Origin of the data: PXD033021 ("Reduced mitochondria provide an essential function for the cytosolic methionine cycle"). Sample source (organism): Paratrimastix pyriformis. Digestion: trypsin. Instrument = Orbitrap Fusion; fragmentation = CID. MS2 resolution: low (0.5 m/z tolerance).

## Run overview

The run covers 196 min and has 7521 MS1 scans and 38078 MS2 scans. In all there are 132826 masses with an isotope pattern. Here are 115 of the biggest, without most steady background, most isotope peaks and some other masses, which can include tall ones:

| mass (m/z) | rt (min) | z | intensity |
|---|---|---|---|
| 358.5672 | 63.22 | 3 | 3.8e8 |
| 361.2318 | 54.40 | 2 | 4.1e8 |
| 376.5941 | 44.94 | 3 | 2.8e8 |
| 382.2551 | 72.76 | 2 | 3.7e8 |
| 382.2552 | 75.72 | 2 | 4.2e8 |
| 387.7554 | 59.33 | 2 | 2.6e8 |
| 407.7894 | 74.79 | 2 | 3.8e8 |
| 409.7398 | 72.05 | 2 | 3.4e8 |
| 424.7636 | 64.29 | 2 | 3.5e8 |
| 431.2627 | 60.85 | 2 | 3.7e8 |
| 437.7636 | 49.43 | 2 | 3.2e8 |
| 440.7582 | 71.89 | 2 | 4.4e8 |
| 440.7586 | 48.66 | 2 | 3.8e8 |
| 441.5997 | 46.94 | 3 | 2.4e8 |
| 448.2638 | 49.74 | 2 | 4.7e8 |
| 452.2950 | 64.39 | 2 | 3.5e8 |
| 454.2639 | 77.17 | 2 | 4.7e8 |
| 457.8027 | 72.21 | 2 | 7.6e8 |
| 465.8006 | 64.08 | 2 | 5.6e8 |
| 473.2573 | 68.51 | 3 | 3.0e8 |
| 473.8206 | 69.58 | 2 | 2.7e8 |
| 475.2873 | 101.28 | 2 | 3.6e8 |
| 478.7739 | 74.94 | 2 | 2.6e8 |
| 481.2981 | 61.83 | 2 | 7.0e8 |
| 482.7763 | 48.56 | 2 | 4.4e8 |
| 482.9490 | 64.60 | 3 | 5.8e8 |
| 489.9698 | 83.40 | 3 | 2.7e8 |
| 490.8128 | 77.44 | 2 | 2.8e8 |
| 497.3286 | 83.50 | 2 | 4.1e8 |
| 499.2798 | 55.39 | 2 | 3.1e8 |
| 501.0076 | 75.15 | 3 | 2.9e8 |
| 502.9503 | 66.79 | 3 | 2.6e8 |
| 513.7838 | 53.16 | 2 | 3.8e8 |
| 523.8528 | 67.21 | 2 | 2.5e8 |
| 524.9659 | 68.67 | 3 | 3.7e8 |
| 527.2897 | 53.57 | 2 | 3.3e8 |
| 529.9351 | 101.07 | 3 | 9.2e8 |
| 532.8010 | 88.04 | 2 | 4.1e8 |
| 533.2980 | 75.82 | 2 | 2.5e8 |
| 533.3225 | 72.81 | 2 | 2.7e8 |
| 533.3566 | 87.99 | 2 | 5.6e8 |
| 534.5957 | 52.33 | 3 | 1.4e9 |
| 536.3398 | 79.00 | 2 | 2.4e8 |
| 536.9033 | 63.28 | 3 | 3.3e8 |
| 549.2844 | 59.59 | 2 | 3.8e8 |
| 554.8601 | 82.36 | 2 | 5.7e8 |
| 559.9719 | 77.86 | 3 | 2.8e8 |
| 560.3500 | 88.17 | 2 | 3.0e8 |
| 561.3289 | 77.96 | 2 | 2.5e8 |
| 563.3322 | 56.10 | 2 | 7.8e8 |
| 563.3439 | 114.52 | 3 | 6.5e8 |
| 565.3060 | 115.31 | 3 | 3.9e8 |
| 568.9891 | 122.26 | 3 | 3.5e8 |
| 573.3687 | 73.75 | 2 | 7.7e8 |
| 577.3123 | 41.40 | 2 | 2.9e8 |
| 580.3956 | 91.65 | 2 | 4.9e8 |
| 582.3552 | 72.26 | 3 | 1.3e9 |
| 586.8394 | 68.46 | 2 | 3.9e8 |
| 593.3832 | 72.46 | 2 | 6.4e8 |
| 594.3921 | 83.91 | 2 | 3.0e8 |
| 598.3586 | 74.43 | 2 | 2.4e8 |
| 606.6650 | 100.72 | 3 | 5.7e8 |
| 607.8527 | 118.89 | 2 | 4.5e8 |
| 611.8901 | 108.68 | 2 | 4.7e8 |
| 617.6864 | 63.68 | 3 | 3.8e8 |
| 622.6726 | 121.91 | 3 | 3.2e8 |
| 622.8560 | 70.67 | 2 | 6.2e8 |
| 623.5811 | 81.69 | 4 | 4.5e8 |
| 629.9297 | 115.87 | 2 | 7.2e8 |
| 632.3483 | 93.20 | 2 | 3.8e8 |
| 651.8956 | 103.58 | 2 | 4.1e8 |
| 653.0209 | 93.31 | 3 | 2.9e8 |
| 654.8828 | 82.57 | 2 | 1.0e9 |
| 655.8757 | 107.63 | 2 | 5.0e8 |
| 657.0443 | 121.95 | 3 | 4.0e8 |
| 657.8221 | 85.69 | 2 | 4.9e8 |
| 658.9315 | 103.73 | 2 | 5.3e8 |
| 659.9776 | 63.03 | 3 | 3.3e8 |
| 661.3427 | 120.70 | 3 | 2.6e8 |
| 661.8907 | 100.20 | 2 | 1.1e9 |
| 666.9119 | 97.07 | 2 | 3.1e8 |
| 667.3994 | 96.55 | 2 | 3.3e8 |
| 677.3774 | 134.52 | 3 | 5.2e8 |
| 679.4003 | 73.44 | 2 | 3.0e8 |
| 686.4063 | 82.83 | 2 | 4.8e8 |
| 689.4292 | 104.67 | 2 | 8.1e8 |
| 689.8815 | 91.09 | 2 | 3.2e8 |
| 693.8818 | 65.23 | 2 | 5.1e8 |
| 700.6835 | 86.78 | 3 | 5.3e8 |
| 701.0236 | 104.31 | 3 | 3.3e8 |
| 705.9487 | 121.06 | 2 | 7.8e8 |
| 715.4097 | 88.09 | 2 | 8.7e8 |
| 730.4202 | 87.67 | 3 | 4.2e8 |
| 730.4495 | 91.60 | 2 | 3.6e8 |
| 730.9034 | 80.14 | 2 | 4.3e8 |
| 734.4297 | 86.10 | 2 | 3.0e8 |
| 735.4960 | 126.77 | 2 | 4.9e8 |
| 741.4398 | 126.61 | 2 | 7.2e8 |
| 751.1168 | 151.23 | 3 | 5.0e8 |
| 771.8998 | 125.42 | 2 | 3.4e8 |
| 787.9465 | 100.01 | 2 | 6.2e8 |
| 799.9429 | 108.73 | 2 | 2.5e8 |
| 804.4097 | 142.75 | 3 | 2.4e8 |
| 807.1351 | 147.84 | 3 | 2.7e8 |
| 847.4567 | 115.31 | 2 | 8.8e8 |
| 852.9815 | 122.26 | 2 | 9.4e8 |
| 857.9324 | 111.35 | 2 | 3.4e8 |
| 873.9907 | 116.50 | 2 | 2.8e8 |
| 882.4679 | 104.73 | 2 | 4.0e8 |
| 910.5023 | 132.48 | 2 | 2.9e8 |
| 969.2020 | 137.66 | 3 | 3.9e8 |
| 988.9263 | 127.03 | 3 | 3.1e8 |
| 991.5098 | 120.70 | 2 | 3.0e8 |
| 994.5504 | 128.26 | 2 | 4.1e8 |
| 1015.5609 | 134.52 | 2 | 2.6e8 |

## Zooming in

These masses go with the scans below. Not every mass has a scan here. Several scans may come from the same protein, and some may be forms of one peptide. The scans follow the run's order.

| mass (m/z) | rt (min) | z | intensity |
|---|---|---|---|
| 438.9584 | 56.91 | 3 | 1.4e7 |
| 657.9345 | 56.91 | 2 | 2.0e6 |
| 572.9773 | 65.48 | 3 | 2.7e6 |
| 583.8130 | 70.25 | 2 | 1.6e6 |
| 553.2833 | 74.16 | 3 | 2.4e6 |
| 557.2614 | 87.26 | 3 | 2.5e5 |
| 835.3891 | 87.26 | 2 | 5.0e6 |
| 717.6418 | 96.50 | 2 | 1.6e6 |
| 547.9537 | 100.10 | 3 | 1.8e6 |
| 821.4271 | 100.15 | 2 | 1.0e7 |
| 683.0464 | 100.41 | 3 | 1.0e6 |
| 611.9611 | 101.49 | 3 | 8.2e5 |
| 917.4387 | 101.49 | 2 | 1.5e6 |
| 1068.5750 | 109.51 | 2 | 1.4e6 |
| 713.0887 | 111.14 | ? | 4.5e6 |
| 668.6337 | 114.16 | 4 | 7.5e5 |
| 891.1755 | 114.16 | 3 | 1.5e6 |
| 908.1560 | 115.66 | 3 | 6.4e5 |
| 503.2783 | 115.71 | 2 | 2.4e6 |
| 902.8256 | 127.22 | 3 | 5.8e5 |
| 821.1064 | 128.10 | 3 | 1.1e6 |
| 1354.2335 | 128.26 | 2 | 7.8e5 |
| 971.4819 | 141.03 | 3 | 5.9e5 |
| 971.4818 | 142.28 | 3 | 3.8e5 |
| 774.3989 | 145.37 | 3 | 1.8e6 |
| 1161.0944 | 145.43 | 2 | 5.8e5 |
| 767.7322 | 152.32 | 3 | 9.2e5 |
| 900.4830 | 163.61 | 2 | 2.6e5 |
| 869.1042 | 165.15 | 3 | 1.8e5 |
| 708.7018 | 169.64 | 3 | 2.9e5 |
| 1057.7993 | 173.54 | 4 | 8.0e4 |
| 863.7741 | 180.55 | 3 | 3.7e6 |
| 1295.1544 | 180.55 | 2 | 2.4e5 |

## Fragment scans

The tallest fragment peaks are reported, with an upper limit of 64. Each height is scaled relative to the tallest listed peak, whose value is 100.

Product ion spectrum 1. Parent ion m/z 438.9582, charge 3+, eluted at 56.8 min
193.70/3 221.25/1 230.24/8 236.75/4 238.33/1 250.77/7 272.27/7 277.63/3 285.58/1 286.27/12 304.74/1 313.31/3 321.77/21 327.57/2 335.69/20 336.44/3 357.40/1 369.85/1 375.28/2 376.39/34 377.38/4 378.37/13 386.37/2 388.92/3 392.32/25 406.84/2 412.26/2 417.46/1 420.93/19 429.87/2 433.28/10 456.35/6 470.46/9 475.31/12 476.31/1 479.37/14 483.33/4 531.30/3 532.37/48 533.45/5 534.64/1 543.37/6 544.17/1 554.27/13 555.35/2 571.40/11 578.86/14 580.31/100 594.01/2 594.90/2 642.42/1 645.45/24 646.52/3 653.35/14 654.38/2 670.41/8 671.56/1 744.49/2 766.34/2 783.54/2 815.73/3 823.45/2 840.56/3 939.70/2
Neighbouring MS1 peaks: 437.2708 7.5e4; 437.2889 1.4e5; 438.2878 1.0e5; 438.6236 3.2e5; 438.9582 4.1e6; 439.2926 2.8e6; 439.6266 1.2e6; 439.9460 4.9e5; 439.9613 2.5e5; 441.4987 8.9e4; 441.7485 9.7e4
Likeliest peptide: (+229.16)-RNAVLGVK(+229.16)
Match probability: 99%
Peak annotations:
* 532.37 = y(3)+
* 376.39 = y(1)+
* 392.32 = b(5)++
* 645.45 = y(4)+
* 335.69 = b(4)++
* 420.93 = b(6)++
* 653.35 = b(4)-NH3+
* 554.27 = b(3)-NH3+
* 286.27 = b(3)++
* 475.31 = y(2)+
* 571.40 = b(3)+
* 433.28 = p-H2O+++
* 470.46 = b(7)++
* 670.41 = b(4)+
* 250.77 = b(2)++
* 543.37 = a(3)+
* 533.45 = y(3)+ 13C
* 483.33 = b(2)-NH3+
* 377.38 = y(1)+ 13C
* 840.56 = b(6)+
* 646.52 = y(4)+ 13C
* 193.70 = b(1)++
* 783.54 = b(5)+
* 654.38 = b(4)-NH3+ 13C
* 744.49 = y(5)+
* 555.35 = b(3)-NH3+ 13C
* 476.31 = y(2)+ 13C
* 671.56 = b(4)+ 13C

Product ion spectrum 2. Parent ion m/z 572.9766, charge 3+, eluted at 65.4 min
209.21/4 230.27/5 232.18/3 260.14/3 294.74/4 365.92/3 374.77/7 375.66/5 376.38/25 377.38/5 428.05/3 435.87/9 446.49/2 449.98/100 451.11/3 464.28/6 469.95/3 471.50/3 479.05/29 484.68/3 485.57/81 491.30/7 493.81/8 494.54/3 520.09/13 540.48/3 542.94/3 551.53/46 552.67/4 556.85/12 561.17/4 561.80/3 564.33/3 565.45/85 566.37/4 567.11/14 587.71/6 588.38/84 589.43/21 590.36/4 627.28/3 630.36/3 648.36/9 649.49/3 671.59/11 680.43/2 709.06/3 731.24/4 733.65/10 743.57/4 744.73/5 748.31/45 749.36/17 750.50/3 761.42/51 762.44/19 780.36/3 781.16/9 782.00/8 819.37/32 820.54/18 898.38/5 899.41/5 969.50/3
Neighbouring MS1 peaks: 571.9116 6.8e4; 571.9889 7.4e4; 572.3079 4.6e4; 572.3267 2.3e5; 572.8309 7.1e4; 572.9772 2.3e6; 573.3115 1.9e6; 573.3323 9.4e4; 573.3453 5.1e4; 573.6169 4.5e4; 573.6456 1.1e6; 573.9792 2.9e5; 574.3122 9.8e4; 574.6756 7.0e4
Likeliest peptide: (+229.16)-AYPSIHAC(+57.02)PDK(+229.16)
Match probability: 99%
Peak annotations:
* 449.98 = b(6)++
* 565.45 = b(8)++
* 588.38 = y(3)+
* 485.57 = b(7)++
* 761.42 = b(5)+
* 748.31 = y(4)+
* 819.37 = y(5)+
* 479.05 = y(6)++
* 376.38 = y(1)+
* 589.43 = y(3)+ 13C
* 762.44 = b(5)+ 13C
* 820.54 = y(5)+ 13C
* 749.36 = y(4)+ 13C
* 567.11 = p-H2O+++
* 671.59 = b(10)++
* 648.36 = b(4)+
* 491.30 = y(2)+
* 464.28 = b(2)+
* 377.38 = y(1)+ 13C
* 709.06 = y(10)++
* 630.36 = b(4)-H2O+
* 969.50 = b(7)+
* 649.49 = b(4)+ 13C

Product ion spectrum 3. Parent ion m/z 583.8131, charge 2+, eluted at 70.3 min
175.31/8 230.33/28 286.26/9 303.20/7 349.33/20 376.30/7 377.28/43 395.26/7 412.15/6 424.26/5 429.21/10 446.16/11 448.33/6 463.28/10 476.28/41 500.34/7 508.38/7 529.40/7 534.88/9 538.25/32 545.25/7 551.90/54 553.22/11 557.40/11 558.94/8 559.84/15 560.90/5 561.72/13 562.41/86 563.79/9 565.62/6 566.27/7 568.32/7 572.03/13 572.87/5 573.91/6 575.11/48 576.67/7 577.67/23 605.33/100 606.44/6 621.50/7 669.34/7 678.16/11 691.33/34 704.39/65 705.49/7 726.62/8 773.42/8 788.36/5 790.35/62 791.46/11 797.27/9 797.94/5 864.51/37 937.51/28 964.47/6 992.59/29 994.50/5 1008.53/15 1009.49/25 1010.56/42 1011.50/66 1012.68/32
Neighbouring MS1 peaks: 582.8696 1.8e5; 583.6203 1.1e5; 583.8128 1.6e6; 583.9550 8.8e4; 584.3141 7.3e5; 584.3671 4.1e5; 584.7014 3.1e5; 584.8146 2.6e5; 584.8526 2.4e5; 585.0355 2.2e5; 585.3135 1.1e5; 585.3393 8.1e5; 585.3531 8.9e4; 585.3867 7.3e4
Likeliest peptide: (+229.16)-FVEVC(+57.02)QR
Match probability: 99%
Peak annotations:
* 605.33 = b(3)+
* 562.41 = y(4)+
* 704.39 = b(4)+
* 790.35 = y(6)+
* 575.11 = p-H2O++
* 377.28 = b(1)+
* 476.28 = b(2)+
* 864.51 = b(5)+
* 691.33 = y(5)+
* 992.59 = b(6)+
* 349.33 = a(1)+
* 791.46 = y(6)+ 13C
* 446.16 = y(3)-NH3+
* 463.28 = y(3)+
* 286.26 = y(2)-NH3+
* 773.42 = y(6)-NH3+
* 545.25 = y(4)-NH3+
* 705.49 = b(4)+ 13C
* 303.20 = y(2)+
* 448.33 = a(2)+
* 606.44 = b(3)+ 13C

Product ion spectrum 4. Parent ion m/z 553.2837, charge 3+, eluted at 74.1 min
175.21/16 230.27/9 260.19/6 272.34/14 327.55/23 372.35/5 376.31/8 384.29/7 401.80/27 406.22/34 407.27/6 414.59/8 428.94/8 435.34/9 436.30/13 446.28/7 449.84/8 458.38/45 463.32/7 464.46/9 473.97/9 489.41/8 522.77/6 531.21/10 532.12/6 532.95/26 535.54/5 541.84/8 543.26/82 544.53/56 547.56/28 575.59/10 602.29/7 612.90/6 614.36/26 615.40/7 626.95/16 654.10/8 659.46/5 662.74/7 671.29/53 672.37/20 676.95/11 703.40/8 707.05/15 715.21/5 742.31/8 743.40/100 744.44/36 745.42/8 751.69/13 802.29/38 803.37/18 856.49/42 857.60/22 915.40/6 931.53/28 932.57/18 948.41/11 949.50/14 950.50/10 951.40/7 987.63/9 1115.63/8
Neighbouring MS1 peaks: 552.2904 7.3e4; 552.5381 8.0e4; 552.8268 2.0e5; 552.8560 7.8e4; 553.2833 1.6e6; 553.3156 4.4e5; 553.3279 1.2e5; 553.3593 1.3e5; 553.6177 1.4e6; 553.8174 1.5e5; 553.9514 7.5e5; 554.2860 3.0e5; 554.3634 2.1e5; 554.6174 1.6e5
Likeliest peptide: (+229.16)-ALEAEIMQHC(+57.02)AR
Match probability: 99%
Peak annotations:
* 743.40 = b(5)+
* 543.26 = y(4)+
* 671.29 = y(5)+
* 458.38 = y(7)++
* 856.49 = b(6)+
* 802.29 = y(6)+
* 744.44 = b(5)+ 13C
* 406.22 = y(3)+
* 547.56 = p-H2O+++
* 401.80 = y(6)++
* 614.36 = b(4)+
* 857.60 = b(6)+ 13C
* 672.37 = y(5)+ 13C
* 803.37 = y(6)+ 13C
* 175.21 = y(1)+
* 626.95 = b(9)++
* 707.05 = b(10)++
* 272.34 = y(4)++ or b(3)++
* 987.63 = b(7)+
* 742.31 = b(11)++
* 428.94 = b(6)++
* 1115.63 = b(8)+
* 615.40 = b(4)+ 13C
* 522.77 = y(8)++
* 407.27 = y(3)+ 13C
* 915.40 = y(7)+

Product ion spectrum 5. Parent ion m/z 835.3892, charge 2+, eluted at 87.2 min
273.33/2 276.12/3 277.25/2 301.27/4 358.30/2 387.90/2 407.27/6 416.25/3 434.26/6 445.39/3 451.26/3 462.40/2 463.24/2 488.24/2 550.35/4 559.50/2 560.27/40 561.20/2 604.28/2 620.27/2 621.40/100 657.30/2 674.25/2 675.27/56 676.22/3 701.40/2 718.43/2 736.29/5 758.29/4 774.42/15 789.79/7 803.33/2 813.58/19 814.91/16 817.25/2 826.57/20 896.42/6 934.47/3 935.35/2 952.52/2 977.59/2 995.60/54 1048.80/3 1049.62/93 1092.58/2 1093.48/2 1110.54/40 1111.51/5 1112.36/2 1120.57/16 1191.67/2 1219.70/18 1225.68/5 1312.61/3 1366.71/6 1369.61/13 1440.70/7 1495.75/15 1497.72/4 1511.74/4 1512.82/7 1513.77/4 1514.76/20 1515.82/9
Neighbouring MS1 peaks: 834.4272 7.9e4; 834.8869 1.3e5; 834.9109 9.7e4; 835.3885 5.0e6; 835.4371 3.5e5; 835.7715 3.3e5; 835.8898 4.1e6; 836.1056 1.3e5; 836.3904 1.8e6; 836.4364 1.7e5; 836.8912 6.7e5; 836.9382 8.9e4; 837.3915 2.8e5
Likeliest peptide: (+229.16)-AGSDDVC(+57.02)DAVFER
Match probability: 99%
Peak annotations:
* 621.40 = y(5)+
* 1049.62 = b(8)+
* 675.27 = b(5)+
* 995.60 = y(8)+
* 560.27 = b(4)+
* 1110.54 = y(9)+
* 826.57 = p-H2O++
* 1219.70 = b(10)+
* 1120.57 = b(9)+
* 1495.75 = b(12)+
* 774.42 = b(6)+
* 1369.61 = y(12)+
* 896.42 = y(7)+
* 1366.71 = b(11)+
* 434.26 = y(3)-NH3+
* 1225.68 = y(10)+
* 736.29 = y(6)+
* 1111.51 = y(9)+ 13C
* 301.27 = b(1)+
* 550.35 = y(4)+
* 451.26 = y(3)+
* 1312.61 = y(11)+
* 676.22 = b(5)+ 13C
* 445.39 = b(3)+
* 934.47 = b(7)+
* 1191.67 = a(10)+
* 561.20 = b(4)+ 13C
* 1093.48 = y(9)-NH3+
* 977.59 = y(8)-H2O+
* 935.35 = b(7)+ 13C
* 358.30 = b(2)+
* 718.43 = y(6)-H2O+
* 273.33 = a(1)+

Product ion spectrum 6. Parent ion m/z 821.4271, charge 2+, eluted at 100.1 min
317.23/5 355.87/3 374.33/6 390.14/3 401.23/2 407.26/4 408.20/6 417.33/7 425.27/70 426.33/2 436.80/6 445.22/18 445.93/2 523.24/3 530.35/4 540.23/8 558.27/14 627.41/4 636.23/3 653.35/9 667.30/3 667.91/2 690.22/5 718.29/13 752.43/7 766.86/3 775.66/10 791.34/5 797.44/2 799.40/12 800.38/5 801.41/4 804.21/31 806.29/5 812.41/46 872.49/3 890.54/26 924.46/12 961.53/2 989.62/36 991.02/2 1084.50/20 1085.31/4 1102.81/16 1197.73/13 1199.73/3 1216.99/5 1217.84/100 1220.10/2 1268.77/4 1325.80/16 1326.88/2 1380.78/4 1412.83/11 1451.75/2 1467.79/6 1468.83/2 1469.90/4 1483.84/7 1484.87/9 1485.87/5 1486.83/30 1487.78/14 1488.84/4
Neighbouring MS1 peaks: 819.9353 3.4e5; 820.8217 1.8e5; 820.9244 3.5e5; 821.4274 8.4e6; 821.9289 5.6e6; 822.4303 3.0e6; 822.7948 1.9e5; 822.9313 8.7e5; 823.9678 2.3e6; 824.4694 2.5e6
Likeliest peptide: (+229.16)-SGALC(+57.02)TAVLDYSR
Match probability: 99%
Peak annotations:
* 1217.84 = b(10)+
* 425.27 = y(3)+
* 812.41 = p-H2O++
* 989.62 = b(8)+
* 890.54 = b(7)+
* 1084.50 = y(9)+
* 445.22 = b(3)+
* 1102.81 = b(9)+
* 1325.80 = y(12)+
* 558.27 = b(4)+
* 718.29 = b(5)+
* 1197.73 = y(10)+
* 924.46 = y(8)+
* 653.35 = y(5)+
* 417.33 = a(3)+
* 752.43 = y(6)+
* 374.33 = b(2)+
* 408.20 = y(3)-NH3+
* 1467.79 = b(12)+
* 317.23 = b(1)+
* 530.35 = a(4)+
* 1085.31 = y(9)+ 13C
* 407.26 = y(3)-H2O+
* 1268.77 = y(11)+
* 1380.78 = b(11)+
* 1199.73 = b(10)-H2O+
* 523.24 = y(4)-NH3+
* 872.49 = b(7)-H2O+
* 426.33 = y(3)+ 13C
* 1326.88 = y(12)+ 13C
* 961.53 = a(8)+
* 1468.83 = b(12)+ 13C

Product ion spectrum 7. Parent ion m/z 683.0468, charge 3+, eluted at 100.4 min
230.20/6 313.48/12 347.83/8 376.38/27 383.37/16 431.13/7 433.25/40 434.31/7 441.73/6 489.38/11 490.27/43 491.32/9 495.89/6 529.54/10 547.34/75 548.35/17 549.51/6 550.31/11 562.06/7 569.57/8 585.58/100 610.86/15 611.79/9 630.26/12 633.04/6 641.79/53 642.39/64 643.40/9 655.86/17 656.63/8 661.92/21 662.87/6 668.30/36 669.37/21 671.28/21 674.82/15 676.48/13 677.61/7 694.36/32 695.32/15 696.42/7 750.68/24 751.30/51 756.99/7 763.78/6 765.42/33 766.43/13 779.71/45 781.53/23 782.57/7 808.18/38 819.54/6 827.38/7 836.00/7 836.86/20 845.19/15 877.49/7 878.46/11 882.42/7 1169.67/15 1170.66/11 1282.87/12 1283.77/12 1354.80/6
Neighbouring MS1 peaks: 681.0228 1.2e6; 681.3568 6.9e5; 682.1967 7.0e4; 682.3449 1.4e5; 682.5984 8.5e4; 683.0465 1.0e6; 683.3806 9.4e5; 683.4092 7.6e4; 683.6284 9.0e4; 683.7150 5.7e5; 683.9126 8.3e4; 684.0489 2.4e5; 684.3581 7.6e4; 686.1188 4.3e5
Likeliest peptide: (+229.16)-AGGPGVLTTDALAM(+15.99)GGGK(+229.16)
Match probability: 99%
Peak annotations:
* 585.58 = b(11)++
* 547.34 = y(4)+
* 641.79 = b(12)++
* 751.30 = b(14)++
* 779.71 = b(15)++
* 490.27 = y(3)+
* 433.25 = y(2)+
* 808.18 = b(16)++
* 668.30 = b(6)+
* 765.42 = y(6)+
* 694.36 = y(5)+
* 376.38 = y(1)+
* 781.53 = b(7)+
* 548.35 = y(4)+ 13C
* 383.37 = y(6)++
* 1169.67 = b(11)+
* 695.32 = y(5)+ 13C
* 766.43 = y(6)+ 13C
* 878.46 = y(7)+
* 1170.66 = b(11)+ 13C
* 491.32 = y(3)+ 13C
* 347.83 = y(5)++
* 882.42 = b(8)+
* 827.38 = b(17)-H2O++
* 782.57 = b(7)+ 13C
* 434.31 = y(2)+ 13C
* 441.73 = b(8)++
* 633.04 = b(12)-H2O++

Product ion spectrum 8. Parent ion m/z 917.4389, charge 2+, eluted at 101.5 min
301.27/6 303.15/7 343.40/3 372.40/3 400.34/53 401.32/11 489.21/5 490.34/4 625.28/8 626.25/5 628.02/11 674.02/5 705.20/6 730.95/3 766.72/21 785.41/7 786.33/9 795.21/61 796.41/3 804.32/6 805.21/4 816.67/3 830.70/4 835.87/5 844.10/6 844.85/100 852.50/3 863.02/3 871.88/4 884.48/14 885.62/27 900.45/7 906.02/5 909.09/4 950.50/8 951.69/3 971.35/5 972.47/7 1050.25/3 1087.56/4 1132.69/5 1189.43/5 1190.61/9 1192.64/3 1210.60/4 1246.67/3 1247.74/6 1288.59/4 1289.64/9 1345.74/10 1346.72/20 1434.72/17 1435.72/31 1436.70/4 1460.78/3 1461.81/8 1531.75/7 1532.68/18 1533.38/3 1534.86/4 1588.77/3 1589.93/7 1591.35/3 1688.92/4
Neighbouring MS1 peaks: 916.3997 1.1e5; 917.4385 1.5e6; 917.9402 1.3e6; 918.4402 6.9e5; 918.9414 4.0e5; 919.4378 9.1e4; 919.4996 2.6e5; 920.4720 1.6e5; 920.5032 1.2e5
Likeliest peptide: (+229.16)-AVPQC(+57.02)VSDC(+57.02)VDAGVQ
Match probability: 99%
Peak annotations:
* 400.34 = b(2)+
* 1434.72 = y(13)+
* 884.48 = b(6)+
* 401.32 = b(2)+ 13C
* 1345.74 = b(10)+
* 950.50 = y(9)+
* 625.28 = b(4)+
* 785.41 = b(5)+
* 1531.75 = b(12)+
* 303.15 = y(3)+
* 301.27 = b(1)+
* 489.21 = y(5)+
* 951.69 = y(9)+ 13C
* 1460.78 = b(11)+
* 1588.77 = b(13)+
* 1246.67 = b(9)+
* 372.40 = a(2)+

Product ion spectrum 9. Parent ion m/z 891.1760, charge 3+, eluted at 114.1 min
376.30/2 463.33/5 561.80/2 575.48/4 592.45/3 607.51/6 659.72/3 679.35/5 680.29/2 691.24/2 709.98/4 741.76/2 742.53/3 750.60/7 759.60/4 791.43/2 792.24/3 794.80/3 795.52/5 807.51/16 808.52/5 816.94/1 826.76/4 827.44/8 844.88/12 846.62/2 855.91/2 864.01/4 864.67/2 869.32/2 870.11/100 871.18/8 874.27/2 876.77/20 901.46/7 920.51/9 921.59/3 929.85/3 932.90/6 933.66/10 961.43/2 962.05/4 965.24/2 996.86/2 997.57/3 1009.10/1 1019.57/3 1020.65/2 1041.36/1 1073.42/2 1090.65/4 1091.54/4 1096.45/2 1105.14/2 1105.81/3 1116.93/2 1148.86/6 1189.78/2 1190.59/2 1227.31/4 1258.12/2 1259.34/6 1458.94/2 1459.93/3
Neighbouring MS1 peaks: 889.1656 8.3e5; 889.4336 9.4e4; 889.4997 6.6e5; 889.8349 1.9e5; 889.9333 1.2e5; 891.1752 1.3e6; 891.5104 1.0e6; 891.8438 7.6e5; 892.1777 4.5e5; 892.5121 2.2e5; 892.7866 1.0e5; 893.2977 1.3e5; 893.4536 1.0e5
Likeliest peptide: (+229.16)-M(+15.99)NAFFK(+229.16)PATVAVIGASESK(+229.16)
Match probability: 99%
Peak annotations:
* 876.77 = b(12)++
* 807.51 = y(6)+
* 920.51 = y(7)+
* 607.51 = b(6)++
* 679.35 = y(4)+
* 808.52 = y(6)+ 13C
* 1090.65 = y(9)+
* 921.59 = y(7)+ 13C
* 592.45 = y(3)+
* 1019.57 = y(8)+
* 1459.93 = y(13)+ 13C
* 1458.94 = y(13)+
* 791.43 = b(10)++
* 1105.14 = b(17)++
* 1020.65 = y(8)+ 13C
* 1189.78 = y(10)+
* 1190.59 = y(10)+ 13C
* 376.30 = y(1)+
* 680.29 = y(4)+ 13C

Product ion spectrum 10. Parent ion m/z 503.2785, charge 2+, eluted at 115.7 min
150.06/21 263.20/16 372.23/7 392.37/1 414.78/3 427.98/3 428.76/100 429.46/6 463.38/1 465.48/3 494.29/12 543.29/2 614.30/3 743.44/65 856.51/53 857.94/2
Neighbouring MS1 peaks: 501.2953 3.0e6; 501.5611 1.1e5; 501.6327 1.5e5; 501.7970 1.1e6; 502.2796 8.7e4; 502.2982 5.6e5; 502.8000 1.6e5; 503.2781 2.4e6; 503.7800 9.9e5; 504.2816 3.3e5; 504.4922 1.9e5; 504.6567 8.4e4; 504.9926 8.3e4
Against scan 4, this peptide measures about 652.29 Da lighter. Recurring here: scan 4's b(4)+, b(5)+ and b(6)+. Moved by the same mass: that scan's y(6)+ to 150.06 (y(1)+ here), y(7)+ to 263.20 (y(2)+ here).
Likeliest peptide: (+229.16)-ALEAEIM
Match probability: 99%
Peak annotations:
* 743.44 = b(5)+
* 856.51 = b(6)+
* 150.06 = y(1)+
* 263.20 = y(2)+
* 494.29 = p-H2O++
* 614.30 = b(4)+
* 543.29 = b(3)+
* 392.37 = y(3)+
* 463.38 = y(4)+

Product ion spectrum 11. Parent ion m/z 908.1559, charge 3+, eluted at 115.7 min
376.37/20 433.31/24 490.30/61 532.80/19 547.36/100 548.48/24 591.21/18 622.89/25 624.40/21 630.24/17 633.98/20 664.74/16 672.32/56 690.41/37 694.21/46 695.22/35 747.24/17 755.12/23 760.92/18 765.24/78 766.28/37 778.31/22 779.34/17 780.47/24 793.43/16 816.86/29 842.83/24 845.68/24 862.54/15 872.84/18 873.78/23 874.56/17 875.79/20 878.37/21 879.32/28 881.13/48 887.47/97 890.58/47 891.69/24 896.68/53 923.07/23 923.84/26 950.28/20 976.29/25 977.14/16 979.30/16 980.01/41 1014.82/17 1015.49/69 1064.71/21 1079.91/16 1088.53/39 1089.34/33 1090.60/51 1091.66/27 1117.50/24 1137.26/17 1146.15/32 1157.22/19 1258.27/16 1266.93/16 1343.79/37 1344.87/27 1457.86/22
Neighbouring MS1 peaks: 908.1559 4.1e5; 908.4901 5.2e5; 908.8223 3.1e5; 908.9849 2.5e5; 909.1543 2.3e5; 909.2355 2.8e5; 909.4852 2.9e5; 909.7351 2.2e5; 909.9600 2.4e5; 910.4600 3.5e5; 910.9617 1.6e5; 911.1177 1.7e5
Against scan 7, this peptide measures about 675.33 Da heavier. Recurring here: that scan's y(1)+, y(2)+, y(3)+, y(4)+, y(5)+ and y(6)+. Moved by the same mass, divided by the ion's charge: scan 7's b(6)+ to 1343.79 (b(12)+ here), b(11)++ to 923.07 (b(17)++ here), b(14)++ to 1088.53 (b(20)++ here).
Likeliest peptide: (+229.16)-M(+15.99)TIVTNAGGPGVLTTDALAM(+15.99)GGGK(+229.16)
Match probability: 99%
Peak annotations:
* 547.36 = y(4)+
* 887.47 = b(16)++ or b(6)-H2O+
* 765.24 = y(6)+
* 1015.49 = b(19)++ or b(8)-H2O+
* 490.30 = y(3)+
* 672.32 = b(12)++
* 1090.60 = b(9)+
* 694.21 = y(5)+
* 980.01 = b(18)++
* 1088.53 = b(20)++
* 766.28 = y(6)+ 13C
* 690.41 = b(4)+ or y(12)++
* 1343.79 = b(12)+
* 816.86 = y(15)++
* 1091.66 = b(9)+ 13C
* 1344.87 = b(12)+ 13C
* 845.68 = y(16)++
* 433.31 = y(2)+
* 548.48 = y(4)+ 13C
* 923.07 = b(17)++
* 878.37 = y(7)+ or b(16)-H2O++
* 1064.71 = y(9)+
* 376.37 = y(1)+
* 633.98 = y(11)++
* 532.80 = y(9)++
* 591.21 = b(3)+

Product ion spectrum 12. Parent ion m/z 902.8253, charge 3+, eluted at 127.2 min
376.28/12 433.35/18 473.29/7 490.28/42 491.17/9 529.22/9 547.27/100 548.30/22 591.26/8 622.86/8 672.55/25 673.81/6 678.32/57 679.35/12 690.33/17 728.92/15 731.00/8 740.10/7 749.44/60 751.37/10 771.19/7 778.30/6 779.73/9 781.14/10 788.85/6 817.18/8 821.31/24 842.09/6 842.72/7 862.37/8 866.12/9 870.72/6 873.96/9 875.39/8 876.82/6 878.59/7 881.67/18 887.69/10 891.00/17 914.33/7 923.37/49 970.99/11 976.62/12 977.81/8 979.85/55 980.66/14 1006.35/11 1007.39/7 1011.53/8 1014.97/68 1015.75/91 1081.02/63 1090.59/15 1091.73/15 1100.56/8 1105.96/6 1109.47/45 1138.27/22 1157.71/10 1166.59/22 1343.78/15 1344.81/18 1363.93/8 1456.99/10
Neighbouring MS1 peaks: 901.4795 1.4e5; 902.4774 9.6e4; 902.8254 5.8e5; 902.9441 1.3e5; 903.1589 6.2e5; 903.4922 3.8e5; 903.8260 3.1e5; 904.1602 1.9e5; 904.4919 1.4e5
Relative to scan 11, the neutral mass is about 15.99 Da lighter. Recurring here: scan 11's b(12)+, b(12)++, b(17)++, b(18)++, y(1)+, y(2)+, y(3)+ and y(4)+. Shifted by that mass, divided by the ion's charge: scan 11's b(20)++ to 1081.02, y(5)+ to 678.32, y(6)+ to 749.44.
Likeliest peptide: (+229.16)-M(+15.99)TIVTNAGGPGVLTTDALAMGGGK(+229.16)
Match probability: 99%
Peak annotations:
* 547.27 = y(4)+
* 1014.97 = b(19)++
* 1081.02 = b(20)++
* 749.44 = y(6)+
* 678.32 = y(5)+
* 979.85 = b(18)++
* 923.37 = b(17)++
* 1109.47 = b(21)++
* 490.28 = y(3)+
* 672.55 = b(12)++
* 1166.59 = b(23)++
* 548.30 = y(4)+ 13C
* 433.35 = y(2)+
* 690.33 = b(4)+
* 1343.78 = b(12)+
* 728.92 = b(13)++
* 1090.59 = b(9)+
* 376.28 = y(1)+
* 976.62 = b(7)+
* 679.35 = y(5)+ 13C
* 1456.99 = b(13)+
* 887.69 = b(16)++
* 751.37 = y(14)-H2O++
* 491.17 = y(3)+ 13C
* 866.12 = y(17)++
* 779.73 = b(14)++
* 622.86 = b(11)++
* 862.37 = y(7)+
* 977.81 = b(7)+ 13C
* 1363.93 = y(12)+
* 591.26 = b(3)+
* 878.59 = b(16)-H2O++
* 473.29 = y(3)-NH3+

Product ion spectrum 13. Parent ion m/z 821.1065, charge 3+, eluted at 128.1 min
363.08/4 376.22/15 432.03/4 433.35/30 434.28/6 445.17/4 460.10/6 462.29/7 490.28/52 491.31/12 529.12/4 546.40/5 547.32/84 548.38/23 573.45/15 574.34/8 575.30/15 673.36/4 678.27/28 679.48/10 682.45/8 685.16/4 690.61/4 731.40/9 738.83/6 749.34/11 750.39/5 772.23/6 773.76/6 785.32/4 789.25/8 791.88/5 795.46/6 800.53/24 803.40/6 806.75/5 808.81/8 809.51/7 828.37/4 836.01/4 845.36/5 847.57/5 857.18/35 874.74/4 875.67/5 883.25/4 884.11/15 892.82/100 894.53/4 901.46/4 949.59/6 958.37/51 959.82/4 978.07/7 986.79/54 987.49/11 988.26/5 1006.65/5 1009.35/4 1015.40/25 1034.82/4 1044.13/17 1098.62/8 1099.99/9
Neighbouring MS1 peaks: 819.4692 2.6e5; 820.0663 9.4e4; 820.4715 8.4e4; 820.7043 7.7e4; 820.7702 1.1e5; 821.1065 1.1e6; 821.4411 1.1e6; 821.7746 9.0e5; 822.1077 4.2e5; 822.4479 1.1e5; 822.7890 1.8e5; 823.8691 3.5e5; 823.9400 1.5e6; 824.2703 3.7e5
Relative to scan 12, the neutral mass is about 245.16 Da lighter. Recurring here: scan 12's y(1)+, y(2)+, y(3)+, y(4)+, y(5)+ and y(6)+. Shifted by that mass, divided by the ion's charge: that scan's b(4)+ to 445.17, b(7)+ to 731.40, b(9)+ to 845.36, b(12)+ to 1098.62, b(18)++ to 857.18.
Likeliest peptide: MTIVTNAGGPGVLTTDALAMGGGK(+229.16)
Match probability: 99%
Peak annotations:
* 892.82 = b(19)++
* 547.32 = y(4)+
* 986.79 = b(21)++
* 490.28 = y(3)+
* 958.37 = y(19)++ or b(20)++
* 857.18 = b(18)++
* 433.35 = y(2)+
* 678.27 = y(5)+
* 1015.40 = b(22)++
* 548.38 = y(4)+ 13C
* 376.22 = y(1)+
* 575.30 = y(10)++
* 491.31 = y(3)+ 13C
* 749.34 = y(6)+
* 731.40 = b(7)+
* 1098.62 = b(12)+
* 682.45 = y(12)++
* 434.28 = y(2)+ 13C
* 845.36 = b(9)+
* 750.39 = y(6)+ 13C
* 546.40 = b(5)+
* 901.46 = y(18)++
* 445.17 = b(4)+

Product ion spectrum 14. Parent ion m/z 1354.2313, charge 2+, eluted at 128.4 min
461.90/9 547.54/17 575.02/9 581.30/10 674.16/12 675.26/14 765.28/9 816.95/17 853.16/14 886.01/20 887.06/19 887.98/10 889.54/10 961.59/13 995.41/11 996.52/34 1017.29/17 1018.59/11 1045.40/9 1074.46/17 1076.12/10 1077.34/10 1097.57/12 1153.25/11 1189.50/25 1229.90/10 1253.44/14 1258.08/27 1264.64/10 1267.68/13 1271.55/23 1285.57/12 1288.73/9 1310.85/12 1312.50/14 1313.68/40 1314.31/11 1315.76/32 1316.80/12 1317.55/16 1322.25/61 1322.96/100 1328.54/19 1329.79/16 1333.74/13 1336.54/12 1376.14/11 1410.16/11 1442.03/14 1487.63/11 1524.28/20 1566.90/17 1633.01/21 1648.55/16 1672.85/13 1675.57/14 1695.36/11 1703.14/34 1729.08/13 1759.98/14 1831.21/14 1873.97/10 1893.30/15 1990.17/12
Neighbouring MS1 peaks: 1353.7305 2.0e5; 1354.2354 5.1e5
Likeliest peptide: (+229.16)-MTIVTN(+0.98)AGGPGVLTTDALAM(+15.99)GGGK(+229.16)
Match probability: 20%
Runners-up: (+229.16)-MTIVTNAGGPGVLTTDALAM(+15.99)GGGK(+229.16) with an M+1 precursor (prob. 10%)
Peak annotations, taking the likeliest candidate:
* 1633.01 = y(15)+
* 547.54 = y(4)+ or a(3)+
* 1442.03 = b(13)+
* 961.59 = b(7)+
* 1729.08 = y(17)-H2O+
* 1310.85 = b(12)-H2O+
* 1018.59 = b(8)+
* 1229.90 = b(11)+

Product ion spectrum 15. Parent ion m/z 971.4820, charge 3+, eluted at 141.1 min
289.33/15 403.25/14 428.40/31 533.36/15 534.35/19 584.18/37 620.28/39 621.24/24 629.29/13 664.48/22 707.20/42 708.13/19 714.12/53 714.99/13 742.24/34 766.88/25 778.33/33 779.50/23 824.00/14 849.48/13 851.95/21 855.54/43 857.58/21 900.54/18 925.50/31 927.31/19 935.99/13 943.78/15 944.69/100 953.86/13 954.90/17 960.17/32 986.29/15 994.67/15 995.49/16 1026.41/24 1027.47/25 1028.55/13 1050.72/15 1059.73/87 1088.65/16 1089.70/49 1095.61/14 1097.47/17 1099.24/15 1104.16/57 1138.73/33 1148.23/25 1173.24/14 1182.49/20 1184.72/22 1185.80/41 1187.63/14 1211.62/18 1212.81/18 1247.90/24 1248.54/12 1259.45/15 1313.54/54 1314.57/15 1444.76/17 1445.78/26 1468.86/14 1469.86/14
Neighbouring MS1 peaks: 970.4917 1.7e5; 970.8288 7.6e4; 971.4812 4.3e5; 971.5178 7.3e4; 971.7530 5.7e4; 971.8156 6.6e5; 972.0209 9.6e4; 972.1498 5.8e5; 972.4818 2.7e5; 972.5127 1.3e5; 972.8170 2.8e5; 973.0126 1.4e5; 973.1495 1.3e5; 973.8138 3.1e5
Likeliest peptide: (+229.16)-VVGPN(+0.98)C(+57.02)LGC(+57.02)ASVSGLNATFASSMINR
Match probability: 90%
Peak annotations:
* 707.20 = y(6)+
* 620.28 = y(5)+
* 778.33 = y(7)+
* 925.50 = y(8)+
* 428.40 = b(2)+
* 1027.47 = b(8)+
* 1026.41 = y(9)+
* 708.13 = y(6)+ 13C
* 1211.62 = y(11)+
* 1444.76 = b(12)+
* 1097.47 = y(10)+
* 533.36 = y(4)+
* 943.78 = b(17)++ or y(18)++
* 994.67 = b(18)++
* 1187.63 = b(9)+

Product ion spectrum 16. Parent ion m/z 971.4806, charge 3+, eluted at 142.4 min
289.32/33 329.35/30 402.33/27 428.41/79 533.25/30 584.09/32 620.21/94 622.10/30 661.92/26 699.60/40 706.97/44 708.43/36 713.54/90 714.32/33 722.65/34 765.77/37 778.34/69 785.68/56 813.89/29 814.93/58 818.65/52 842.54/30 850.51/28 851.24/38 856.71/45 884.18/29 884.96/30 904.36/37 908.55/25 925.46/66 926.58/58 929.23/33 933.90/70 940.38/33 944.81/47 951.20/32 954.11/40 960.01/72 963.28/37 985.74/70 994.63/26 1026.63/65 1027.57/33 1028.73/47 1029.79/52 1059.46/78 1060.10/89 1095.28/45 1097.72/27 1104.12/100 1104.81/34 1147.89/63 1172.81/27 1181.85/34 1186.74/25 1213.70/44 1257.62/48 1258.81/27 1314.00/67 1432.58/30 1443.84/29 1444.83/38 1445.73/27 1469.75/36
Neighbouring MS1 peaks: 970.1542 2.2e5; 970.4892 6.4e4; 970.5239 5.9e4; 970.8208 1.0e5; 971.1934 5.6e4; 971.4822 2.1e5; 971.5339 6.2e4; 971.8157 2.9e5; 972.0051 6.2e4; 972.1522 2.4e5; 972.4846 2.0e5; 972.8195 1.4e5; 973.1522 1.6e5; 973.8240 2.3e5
Same precursor as scan 15. A modification may sit on another residue here, which would move the fragments between the two sites. Shared peaks include that scan's b(2)+, b(18)++, y(4)+, y(5)+, y(7)+, y(8)+ and y(10)+.
Likeliest peptide: (+229.16)-VVGPNC(+57.02)LGC(+57.02)ASVSGLN(+0.98)ATFASSMINR
Match probability: 90%
Peak annotations:
* 620.21 = y(5)+
* 428.41 = b(2)+
* 778.34 = y(7)+
* 925.46 = y(8)+
* 1026.63 = y(9)+ or b(8)+
* 1257.62 = b(10)+
* 851.24 = b(15)++
* 765.77 = b(13)++
* 1469.75 = y(14)+
* 289.32 = y(2)+
* 329.35 = b(1)+
* 533.25 = y(4)+
* 1443.84 = b(12)+
* 1258.81 = b(10)+ 13C
* 1097.72 = y(10)+
* 402.33 = y(3)+
* 994.63 = b(18)++
* 908.55 = b(16)++
* 1186.74 = b(9)+

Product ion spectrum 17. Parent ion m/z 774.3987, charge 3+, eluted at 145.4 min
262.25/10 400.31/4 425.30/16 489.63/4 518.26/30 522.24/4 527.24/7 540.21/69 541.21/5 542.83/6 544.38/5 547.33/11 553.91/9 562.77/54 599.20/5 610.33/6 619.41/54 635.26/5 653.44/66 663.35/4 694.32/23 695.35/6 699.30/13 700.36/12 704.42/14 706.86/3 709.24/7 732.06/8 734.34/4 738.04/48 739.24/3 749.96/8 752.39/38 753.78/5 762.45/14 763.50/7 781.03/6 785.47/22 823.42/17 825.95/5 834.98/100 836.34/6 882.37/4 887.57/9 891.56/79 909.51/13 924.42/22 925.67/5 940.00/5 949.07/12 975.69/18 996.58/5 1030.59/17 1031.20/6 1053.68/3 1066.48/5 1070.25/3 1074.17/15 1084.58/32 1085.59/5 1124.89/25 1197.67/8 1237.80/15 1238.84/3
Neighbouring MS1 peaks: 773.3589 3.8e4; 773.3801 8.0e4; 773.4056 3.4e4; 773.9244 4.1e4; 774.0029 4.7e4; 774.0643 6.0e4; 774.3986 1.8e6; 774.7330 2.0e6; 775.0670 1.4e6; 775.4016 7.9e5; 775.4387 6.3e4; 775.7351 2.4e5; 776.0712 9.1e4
Relative to scan 6, the neutral mass is about 679.33 Da heavier. The peaks in common include scan 6's y(3)+, y(5)+, y(6)+, y(8)+, y(9)+ and y(10)+. Moved by the same mass: scan 6's b(1)+ to 996.58 (b(7)+ here), b(2)+ to 1053.68 (b(8)+ here), b(4)+ to 1237.80 (b(10)+ here).
Likeliest peptide: (+229.16)-VAFFSQSGALC(+57.02)TAVLDYSR
Match probability: 99%
Peak annotations:
* 834.98 = b(14)++
* 891.56 = b(15)++
* 540.21 = y(4)+
* 653.44 = y(5)+
* 619.41 = b(10)++
* 562.77 = b(9)++
* 752.39 = y(6)+
* 1084.58 = y(9)+
* 694.32 = b(4)+
* 785.47 = b(13)++
* 924.42 = y(8)+
* 1030.59 = b(17)++
* 823.42 = y(7)+
* 425.30 = y(3)+
* 1237.80 = b(10)+
* 1074.17 = b(18)++
* 909.51 = b(6)+
* 699.30 = b(11)++
* 949.07 = b(16)++
* 547.33 = b(3)+
* 262.25 = y(2)+
* 553.91 = b(9)-H2O++
* 749.96 = b(12)++
* 1197.67 = y(10)+
* 695.35 = b(4)+ 13C
* 542.83 = y(9)++
* 610.33 = b(10)-H2O++
* 825.95 = b(14)-H2O++
* 1066.48 = y(9)-H2O+
* 1085.59 = y(9)+ 13C
* 996.58 = b(7)+
* 940.00 = b(16)-H2O++
* 541.21 = y(4)+ 13C
* 522.24 = y(4)-H2O+
* 400.31 = b(2)+
* 663.35 = y(12)++
* 734.34 = y(6)-H2O+
* 1053.68 = b(8)+
* 706.86 = y(13)++
* 1238.84 = b(10)+ 13C

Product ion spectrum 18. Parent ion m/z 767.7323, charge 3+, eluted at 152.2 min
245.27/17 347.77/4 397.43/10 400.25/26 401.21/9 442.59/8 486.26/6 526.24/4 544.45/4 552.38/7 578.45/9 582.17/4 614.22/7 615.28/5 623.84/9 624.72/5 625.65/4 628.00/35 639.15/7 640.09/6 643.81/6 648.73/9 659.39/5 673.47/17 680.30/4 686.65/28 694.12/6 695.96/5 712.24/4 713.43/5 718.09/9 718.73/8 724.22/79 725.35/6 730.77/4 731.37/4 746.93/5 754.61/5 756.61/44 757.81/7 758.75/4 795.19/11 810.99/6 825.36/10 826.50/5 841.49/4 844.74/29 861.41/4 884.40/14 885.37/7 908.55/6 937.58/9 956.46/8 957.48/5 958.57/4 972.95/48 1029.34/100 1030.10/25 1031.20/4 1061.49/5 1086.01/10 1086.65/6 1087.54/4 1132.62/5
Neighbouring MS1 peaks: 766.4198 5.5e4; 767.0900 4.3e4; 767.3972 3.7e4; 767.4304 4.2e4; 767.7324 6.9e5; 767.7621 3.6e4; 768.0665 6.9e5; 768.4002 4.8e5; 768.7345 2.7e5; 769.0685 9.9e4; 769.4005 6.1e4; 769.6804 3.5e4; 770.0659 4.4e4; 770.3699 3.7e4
Compared with scan 8, the neutral mass is about 467.31 Da heavier. The peaks in common include that scan's b(2)+ and b(6)+. Shifted by that mass: that scan's y(5)+ to 956.46 (y(10)+ here).
Likeliest peptide: (+229.16)-AVPQC(+57.02)VSDC(+57.02)VDAGVQGAIIL
Match probability: 90%
Peak annotations:
* 1029.34 = b(18)++
* 972.95 = b(17)++
* 844.74 = b(14)++
* 400.25 = b(2)+
* 245.27 = y(2)+
* 673.47 = b(10)++
* 884.40 = b(6)+
* 795.19 = b(13)++
* 1086.01 = b(19)++
* 623.84 = b(9)++
* 401.21 = b(2)+ 13C
* 956.46 = y(10)+
* 614.22 = y(6)+
* 885.37 = b(6)+ 13C
* 1086.65 = b(8)+
* 486.26 = y(5)+
* 908.55 = b(15)++
* 957.48 = y(10)+ 13C
* 713.43 = y(7)+
* 1087.54 = b(8)+ 13C
* 730.77 = b(11)++
* 841.49 = y(9)+

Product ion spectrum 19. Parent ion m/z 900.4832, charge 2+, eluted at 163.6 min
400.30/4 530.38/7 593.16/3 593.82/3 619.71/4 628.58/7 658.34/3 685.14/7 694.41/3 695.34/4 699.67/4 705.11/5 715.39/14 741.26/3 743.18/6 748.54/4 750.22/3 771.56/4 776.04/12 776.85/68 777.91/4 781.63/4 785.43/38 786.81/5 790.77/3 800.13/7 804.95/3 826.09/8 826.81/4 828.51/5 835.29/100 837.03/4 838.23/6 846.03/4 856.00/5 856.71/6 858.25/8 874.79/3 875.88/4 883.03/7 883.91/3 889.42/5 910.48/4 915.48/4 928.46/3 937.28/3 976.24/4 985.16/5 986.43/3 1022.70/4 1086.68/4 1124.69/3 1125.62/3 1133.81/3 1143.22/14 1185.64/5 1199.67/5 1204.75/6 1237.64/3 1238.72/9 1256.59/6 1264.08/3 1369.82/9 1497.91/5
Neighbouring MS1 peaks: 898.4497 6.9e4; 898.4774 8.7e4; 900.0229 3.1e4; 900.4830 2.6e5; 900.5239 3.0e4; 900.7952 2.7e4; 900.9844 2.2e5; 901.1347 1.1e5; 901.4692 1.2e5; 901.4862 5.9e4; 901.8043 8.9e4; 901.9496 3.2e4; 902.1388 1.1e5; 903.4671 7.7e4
Relative to scan 17, this peptide measures about 521.22 Da lighter. Recurring here: scan 17's b(2)+, b(4)+ and b(10)+.
Likeliest peptide: (+229.16)-VAFFSQSGALC(+57.02)TAVL
Match probability: 75%
Peak annotations:
* 1369.82 = a(11)+
* 400.30 = b(2)+
* 781.63 = b(5)+
* 1124.69 = b(9)+
* 658.34 = y(6)-H2O+
* 694.41 = b(4)+
* 1237.64 = b(10)+
* 1125.62 = b(9)+ 13C

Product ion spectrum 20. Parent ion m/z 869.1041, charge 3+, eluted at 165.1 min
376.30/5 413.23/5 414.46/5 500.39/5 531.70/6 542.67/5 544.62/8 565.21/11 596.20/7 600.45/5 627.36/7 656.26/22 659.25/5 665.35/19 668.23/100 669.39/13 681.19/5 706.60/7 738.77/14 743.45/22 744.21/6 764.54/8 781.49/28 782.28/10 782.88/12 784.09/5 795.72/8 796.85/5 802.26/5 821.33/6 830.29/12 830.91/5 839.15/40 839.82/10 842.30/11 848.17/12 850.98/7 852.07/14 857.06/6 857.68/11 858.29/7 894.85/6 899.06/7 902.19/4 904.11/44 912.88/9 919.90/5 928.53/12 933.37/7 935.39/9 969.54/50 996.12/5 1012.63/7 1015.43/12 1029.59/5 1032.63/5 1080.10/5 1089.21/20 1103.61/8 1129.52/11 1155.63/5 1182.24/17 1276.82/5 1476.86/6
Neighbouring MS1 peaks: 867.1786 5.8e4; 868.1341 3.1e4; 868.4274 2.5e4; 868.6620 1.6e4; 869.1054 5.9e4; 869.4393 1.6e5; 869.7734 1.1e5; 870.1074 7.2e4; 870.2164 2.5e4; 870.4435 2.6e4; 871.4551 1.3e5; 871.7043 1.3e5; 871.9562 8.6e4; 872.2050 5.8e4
Likeliest peptide: (+229.16)-LAEISPAAM(+15.99)AEFNSFLPAAWSH
Match probability: 99%
Peak annotations:
* 668.23 = y(6)+
* 969.54 = b(16)++
* 904.11 = b(15)-H2O++
* 839.15 = b(14)++ or y(15)-H2O++
* 781.49 = y(7)+
* 743.45 = b(5)+
* 656.26 = b(11)-H2O++ or b(4)+
* 1089.21 = b(19)++
* 665.35 = b(11)++
* 1182.24 = b(20)++
* 738.77 = y(13)++ or b(12)++
* 669.39 = y(6)+ 13C
* 928.53 = y(8)+
* 848.17 = y(15)++
* 830.29 = b(14)-H2O++
* 1015.43 = y(9)+
* 565.21 = y(10)++ or b(9)++
* 1129.52 = y(10)+
* 912.88 = b(15)++
* 1476.86 = b(12)+
* 1080.10 = b(19)-H2O++

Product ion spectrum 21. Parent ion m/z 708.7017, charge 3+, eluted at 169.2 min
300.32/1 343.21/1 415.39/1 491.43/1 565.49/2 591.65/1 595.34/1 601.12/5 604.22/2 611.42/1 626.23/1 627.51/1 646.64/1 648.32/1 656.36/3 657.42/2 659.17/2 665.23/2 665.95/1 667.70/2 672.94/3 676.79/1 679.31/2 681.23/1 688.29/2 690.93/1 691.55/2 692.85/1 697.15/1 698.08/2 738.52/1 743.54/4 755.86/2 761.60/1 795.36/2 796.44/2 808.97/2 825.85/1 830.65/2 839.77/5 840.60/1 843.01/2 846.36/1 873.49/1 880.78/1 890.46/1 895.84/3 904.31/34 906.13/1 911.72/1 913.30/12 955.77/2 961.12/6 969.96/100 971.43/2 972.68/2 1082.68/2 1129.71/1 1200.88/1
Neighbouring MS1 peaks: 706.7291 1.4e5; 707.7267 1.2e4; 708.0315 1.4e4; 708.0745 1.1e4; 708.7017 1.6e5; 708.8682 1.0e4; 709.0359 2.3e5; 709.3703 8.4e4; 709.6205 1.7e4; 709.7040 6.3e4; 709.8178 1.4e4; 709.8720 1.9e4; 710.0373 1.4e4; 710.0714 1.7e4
Against scan 20, the neutral mass is about 481.21 Da lighter. The peaks in common include scan 20's b(5)+, b(11)++, b(15)++ and b(16)++.
Likeliest peptide: (+229.16)-LAEISPAAM(+15.99)AEFNSFLPA
Match probability: 90%
Peak annotations:
* 969.96 = b(16)++
* 904.31 = b(15)-H2O++
* 913.30 = b(15)++
* 839.77 = b(14)++
* 601.12 = b(10)++
* 743.54 = b(5)+
* 656.36 = b(4)+
* 665.23 = b(11)++
* 830.65 = b(14)-H2O++
* 565.49 = b(9)++
* 657.42 = b(4)+ 13C

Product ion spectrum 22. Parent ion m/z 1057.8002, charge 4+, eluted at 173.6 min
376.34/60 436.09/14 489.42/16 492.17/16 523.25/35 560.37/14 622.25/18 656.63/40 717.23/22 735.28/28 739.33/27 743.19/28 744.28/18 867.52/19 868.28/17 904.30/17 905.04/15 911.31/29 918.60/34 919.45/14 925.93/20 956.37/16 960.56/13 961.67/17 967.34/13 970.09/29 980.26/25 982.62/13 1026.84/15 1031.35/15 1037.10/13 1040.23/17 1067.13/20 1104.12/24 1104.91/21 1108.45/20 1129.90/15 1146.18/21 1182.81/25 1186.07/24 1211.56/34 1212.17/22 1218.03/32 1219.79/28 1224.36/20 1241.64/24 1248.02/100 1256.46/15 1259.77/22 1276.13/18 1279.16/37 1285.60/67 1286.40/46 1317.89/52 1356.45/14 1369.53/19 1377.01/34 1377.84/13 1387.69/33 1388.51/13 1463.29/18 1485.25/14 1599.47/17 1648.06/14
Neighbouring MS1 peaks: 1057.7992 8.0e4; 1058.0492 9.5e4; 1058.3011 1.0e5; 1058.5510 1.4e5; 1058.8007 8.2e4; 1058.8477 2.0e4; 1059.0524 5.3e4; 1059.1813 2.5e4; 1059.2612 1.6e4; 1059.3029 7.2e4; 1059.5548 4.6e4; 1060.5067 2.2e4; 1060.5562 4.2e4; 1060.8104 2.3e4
Likeliest peptide: (+229.16)-LAEISPAAM(+15.99)AEFNSFLPAAWSHAN(+0.98)PVDILGDADAIK(+229.16)
Match probability: 60%
Runners-up: (+229.16)-LAEISPAAM(+15.99)AEFN(+0.98)SFLPAAWSHANPVDILGDADAIK(+229.16) (prob. 15%)
Peak annotations, taking the likeliest candidate:
* 376.34 = y(1)+
* 656.63 = b(4)+
* 1377.01 = y(24)++
* 918.60 = y(7)+
* 1259.77 = y(10)+
* 1146.18 = y(20)++
* 1276.13 = y(22)++
* 1599.47 = b(28)++
* 489.42 = y(2)+
* 1026.84 = y(17)++
* 560.37 = y(3)+
* 919.45 = y(7)+ 13C
* 1485.25 = b(26)++
* 967.34 = y(25)+++
* 982.62 = b(8)+

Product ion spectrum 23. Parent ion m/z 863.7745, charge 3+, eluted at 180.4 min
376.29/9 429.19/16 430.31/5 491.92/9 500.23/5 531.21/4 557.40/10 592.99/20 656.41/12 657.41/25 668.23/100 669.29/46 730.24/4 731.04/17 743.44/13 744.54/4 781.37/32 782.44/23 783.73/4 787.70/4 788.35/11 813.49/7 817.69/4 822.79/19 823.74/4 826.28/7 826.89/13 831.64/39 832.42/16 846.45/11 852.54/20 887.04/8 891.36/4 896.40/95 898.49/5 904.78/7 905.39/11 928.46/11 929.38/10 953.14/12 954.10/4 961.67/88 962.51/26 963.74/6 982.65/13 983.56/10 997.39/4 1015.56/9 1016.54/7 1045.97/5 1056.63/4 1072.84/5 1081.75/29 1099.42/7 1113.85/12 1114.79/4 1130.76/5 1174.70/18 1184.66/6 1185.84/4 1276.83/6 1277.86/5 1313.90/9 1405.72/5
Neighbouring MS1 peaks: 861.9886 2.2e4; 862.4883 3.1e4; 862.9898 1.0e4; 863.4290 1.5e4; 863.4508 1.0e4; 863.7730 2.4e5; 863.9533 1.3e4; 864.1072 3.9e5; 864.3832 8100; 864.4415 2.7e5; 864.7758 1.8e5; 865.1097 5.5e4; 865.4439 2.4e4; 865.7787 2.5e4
Relative to scan 20, this peptide measures about 15.99 Da lighter. Recurring here: that scan's b(5)+, y(6)+, y(7)+, y(8)+ and y(9)+. Shifted by that mass, divided by the ion's charge: that scan's b(11)++ to 657.41, b(15)++ to 905.39, b(16)++ to 961.67.
Likeliest peptide: (+229.16)-LAEISPAAMAEFNSFLPAAWSH
Match probability: 99%
Peak annotations:
* 668.23 = y(6)+
* 896.40 = b(15)-H2O++
* 961.67 = b(16)++
* 669.29 = y(6)+ 13C
* 831.64 = b(14)++
* 781.37 = y(7)+
* 657.41 = b(11)++
* 592.99 = b(10)++
* 731.04 = b(12)++
* 429.19 = y(3)+
* 982.65 = b(8)+
* 743.44 = b(5)+
* 656.41 = b(4)+
* 788.35 = b(13)++
* 928.46 = y(8)+
* 905.39 = b(15)++
* 557.40 = b(9)++
* 983.56 = b(8)+ 13C
* 491.92 = b(8)++
* 1015.56 = y(9)+
* 1016.54 = y(9)+ 13C
* 1184.66 = b(10)+
* 430.31 = y(3)+ 13C
* 500.23 = y(4)+
* 1405.72 = y(12)+
* 1185.84 = b(10)+ 13C
* 997.39 = y(9)-H2O+
* 744.54 = b(5)+ 13C

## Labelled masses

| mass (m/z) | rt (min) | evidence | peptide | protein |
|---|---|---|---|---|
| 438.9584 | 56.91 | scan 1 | (+229.16)-RNAVLGVK(+229.16) | Acetyl-CoA synthetase (A0ABQ8UX06) |
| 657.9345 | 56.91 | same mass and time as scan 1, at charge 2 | (+229.16)-RNAVLGVK(+229.16) | Acetyl-CoA synthetase (A0ABQ8UX06) |
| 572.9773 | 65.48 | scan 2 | (+229.16)-AYPSIHAC(+57.02)PDK(+229.16) | Acetyl-CoA synthetase (A0ABQ8UX06) |
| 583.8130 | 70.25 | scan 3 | (+229.16)-FVEVC(+57.02)QR | Acetyl-CoA synthetase (A0ABQ8UX06) |
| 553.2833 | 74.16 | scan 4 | (+229.16)-ALEAEIMQHC(+57.02)AR | Acetyl-CoA synthetase (A0ABQ8UX06) |
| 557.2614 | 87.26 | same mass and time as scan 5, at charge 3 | (+229.16)-AGSDDVC(+57.02)DAVFER | Acetyl-CoA synthetase (A0ABQ8UX06) |
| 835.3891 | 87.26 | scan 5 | (+229.16)-AGSDDVC(+57.02)DAVFER | Acetyl-CoA synthetase (A0ABQ8UX06) |
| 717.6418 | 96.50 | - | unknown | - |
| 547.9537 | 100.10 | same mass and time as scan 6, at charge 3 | (+229.16)-SGALC(+57.02)TAVLDYSR | Acetyl-CoA synthetase (A0ABQ8UX06) |
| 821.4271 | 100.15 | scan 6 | (+229.16)-SGALC(+57.02)TAVLDYSR | Acetyl-CoA synthetase (A0ABQ8UX06) |
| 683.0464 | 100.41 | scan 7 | (+229.16)-AGGPGVLTTDALAM(+15.99)GGGK(+229.16) | Acetyl-CoA synthetase (A0ABQ8UX06) |
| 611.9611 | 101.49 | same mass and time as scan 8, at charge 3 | (+229.16)-AVPQC(+57.02)VSDC(+57.02)VDAGVQ | Acetyl-CoA synthetase (A0ABQ8UX06) |
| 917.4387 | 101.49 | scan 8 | (+229.16)-AVPQC(+57.02)VSDC(+57.02)VDAGVQ | Acetyl-CoA synthetase (A0ABQ8UX06) |
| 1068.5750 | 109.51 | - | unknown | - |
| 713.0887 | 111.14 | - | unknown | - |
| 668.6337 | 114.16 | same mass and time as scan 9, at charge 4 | (+229.16)-M(+15.99)NAFFK(+229.16)PATVAVIGASESK(+229.16) | Acetyl-CoA synthetase (A0ABQ8UX06) |
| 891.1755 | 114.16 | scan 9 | (+229.16)-M(+15.99)NAFFK(+229.16)PATVAVIGASESK(+229.16) | Acetyl-CoA synthetase (A0ABQ8UX06) |
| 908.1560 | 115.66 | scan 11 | (+229.16)-M(+15.99)TIVTNAGGPGVLTTDALAM(+15.99)GGGK(+229.16) | Acetyl-CoA synthetase (A0ABQ8UX06) |
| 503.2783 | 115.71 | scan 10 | (+229.16)-ALEAEIM | Acetyl-CoA synthetase (A0ABQ8UX06) |
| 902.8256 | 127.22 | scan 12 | (+229.16)-M(+15.99)TIVTNAGGPGVLTTDALAMGGGK(+229.16) | Acetyl-CoA synthetase (A0ABQ8UX06) |
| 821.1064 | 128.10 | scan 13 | MTIVTNAGGPGVLTTDALAMGGGK(+229.16) | Acetyl-CoA synthetase (A0ABQ8UX06) |
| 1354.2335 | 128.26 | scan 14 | (+229.16)-MTIVTN(+0.98)AGGPGVLTTDALAM(+15.99)GGGK(+229.16) (only a guess) | Acetyl-CoA synthetase (A0ABQ8UX06), if the peptide is right |
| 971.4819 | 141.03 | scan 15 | (+229.16)-VVGPN(+0.98)C(+57.02)LGC(+57.02)ASVSGLNATFASSMINR | Acetyl-CoA synthetase (A0ABQ8UX06) |
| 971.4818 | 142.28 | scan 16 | (+229.16)-VVGPNC(+57.02)LGC(+57.02)ASVSGLN(+0.98)ATFASSMINR | Acetyl-CoA synthetase (A0ABQ8UX06) |
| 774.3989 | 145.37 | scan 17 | (+229.16)-VAFFSQSGALC(+57.02)TAVLDYSR | Acetyl-CoA synthetase (A0ABQ8UX06) |
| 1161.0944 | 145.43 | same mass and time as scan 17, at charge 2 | (+229.16)-VAFFSQSGALC(+57.02)TAVLDYSR | Acetyl-CoA synthetase (A0ABQ8UX06) |
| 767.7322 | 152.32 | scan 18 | (+229.16)-AVPQC(+57.02)VSDC(+57.02)VDAGVQGAIIL | Acetyl-CoA synthetase (A0ABQ8UX06) |
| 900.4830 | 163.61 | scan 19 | (+229.16)-VAFFSQSGALC(+57.02)TAVL (uncertain) | Acetyl-CoA synthetase (A0ABQ8UX06), if the peptide is right |
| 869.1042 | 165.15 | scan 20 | (+229.16)-LAEISPAAM(+15.99)AEFNSFLPAAWSH | Acetyl-CoA synthetase (A0ABQ8UX06) |
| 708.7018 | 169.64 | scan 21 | (+229.16)-LAEISPAAM(+15.99)AEFNSFLPA | Acetyl-CoA synthetase (A0ABQ8UX06) |
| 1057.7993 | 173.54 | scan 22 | (+229.16)-LAEISPAAM(+15.99)AEFNSFLPAAWSHAN(+0.98)PVDILGDADAIK(+229.16) (uncertain) | Acetyl-CoA synthetase (A0ABQ8UX06), if the peptide is right |
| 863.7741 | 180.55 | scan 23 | (+229.16)-LAEISPAAMAEFNSFLPAAWSH | Acetyl-CoA synthetase (A0ABQ8UX06) |
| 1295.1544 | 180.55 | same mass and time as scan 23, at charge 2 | (+229.16)-LAEISPAAMAEFNSFLPAAWSH | Acetyl-CoA synthetase (A0ABQ8UX06) |

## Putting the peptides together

- Scans 1, 2, 3, 4, 5, 6, 7, 8, 9, 10, 11, 12, 13, 15, 16, 17, 18, 20, 21 and 23: 16 peptides of Acetyl-CoA synthetase (PAPYR_1269, A0ABQ8UX06). These scans cover residues 138-156, 182-200, 212-231, 244-255, 260-285, 288-306, 355-361, 391-403 and 433-478 of its 862 residues. Scans 14, 19 and 22 may belong here too.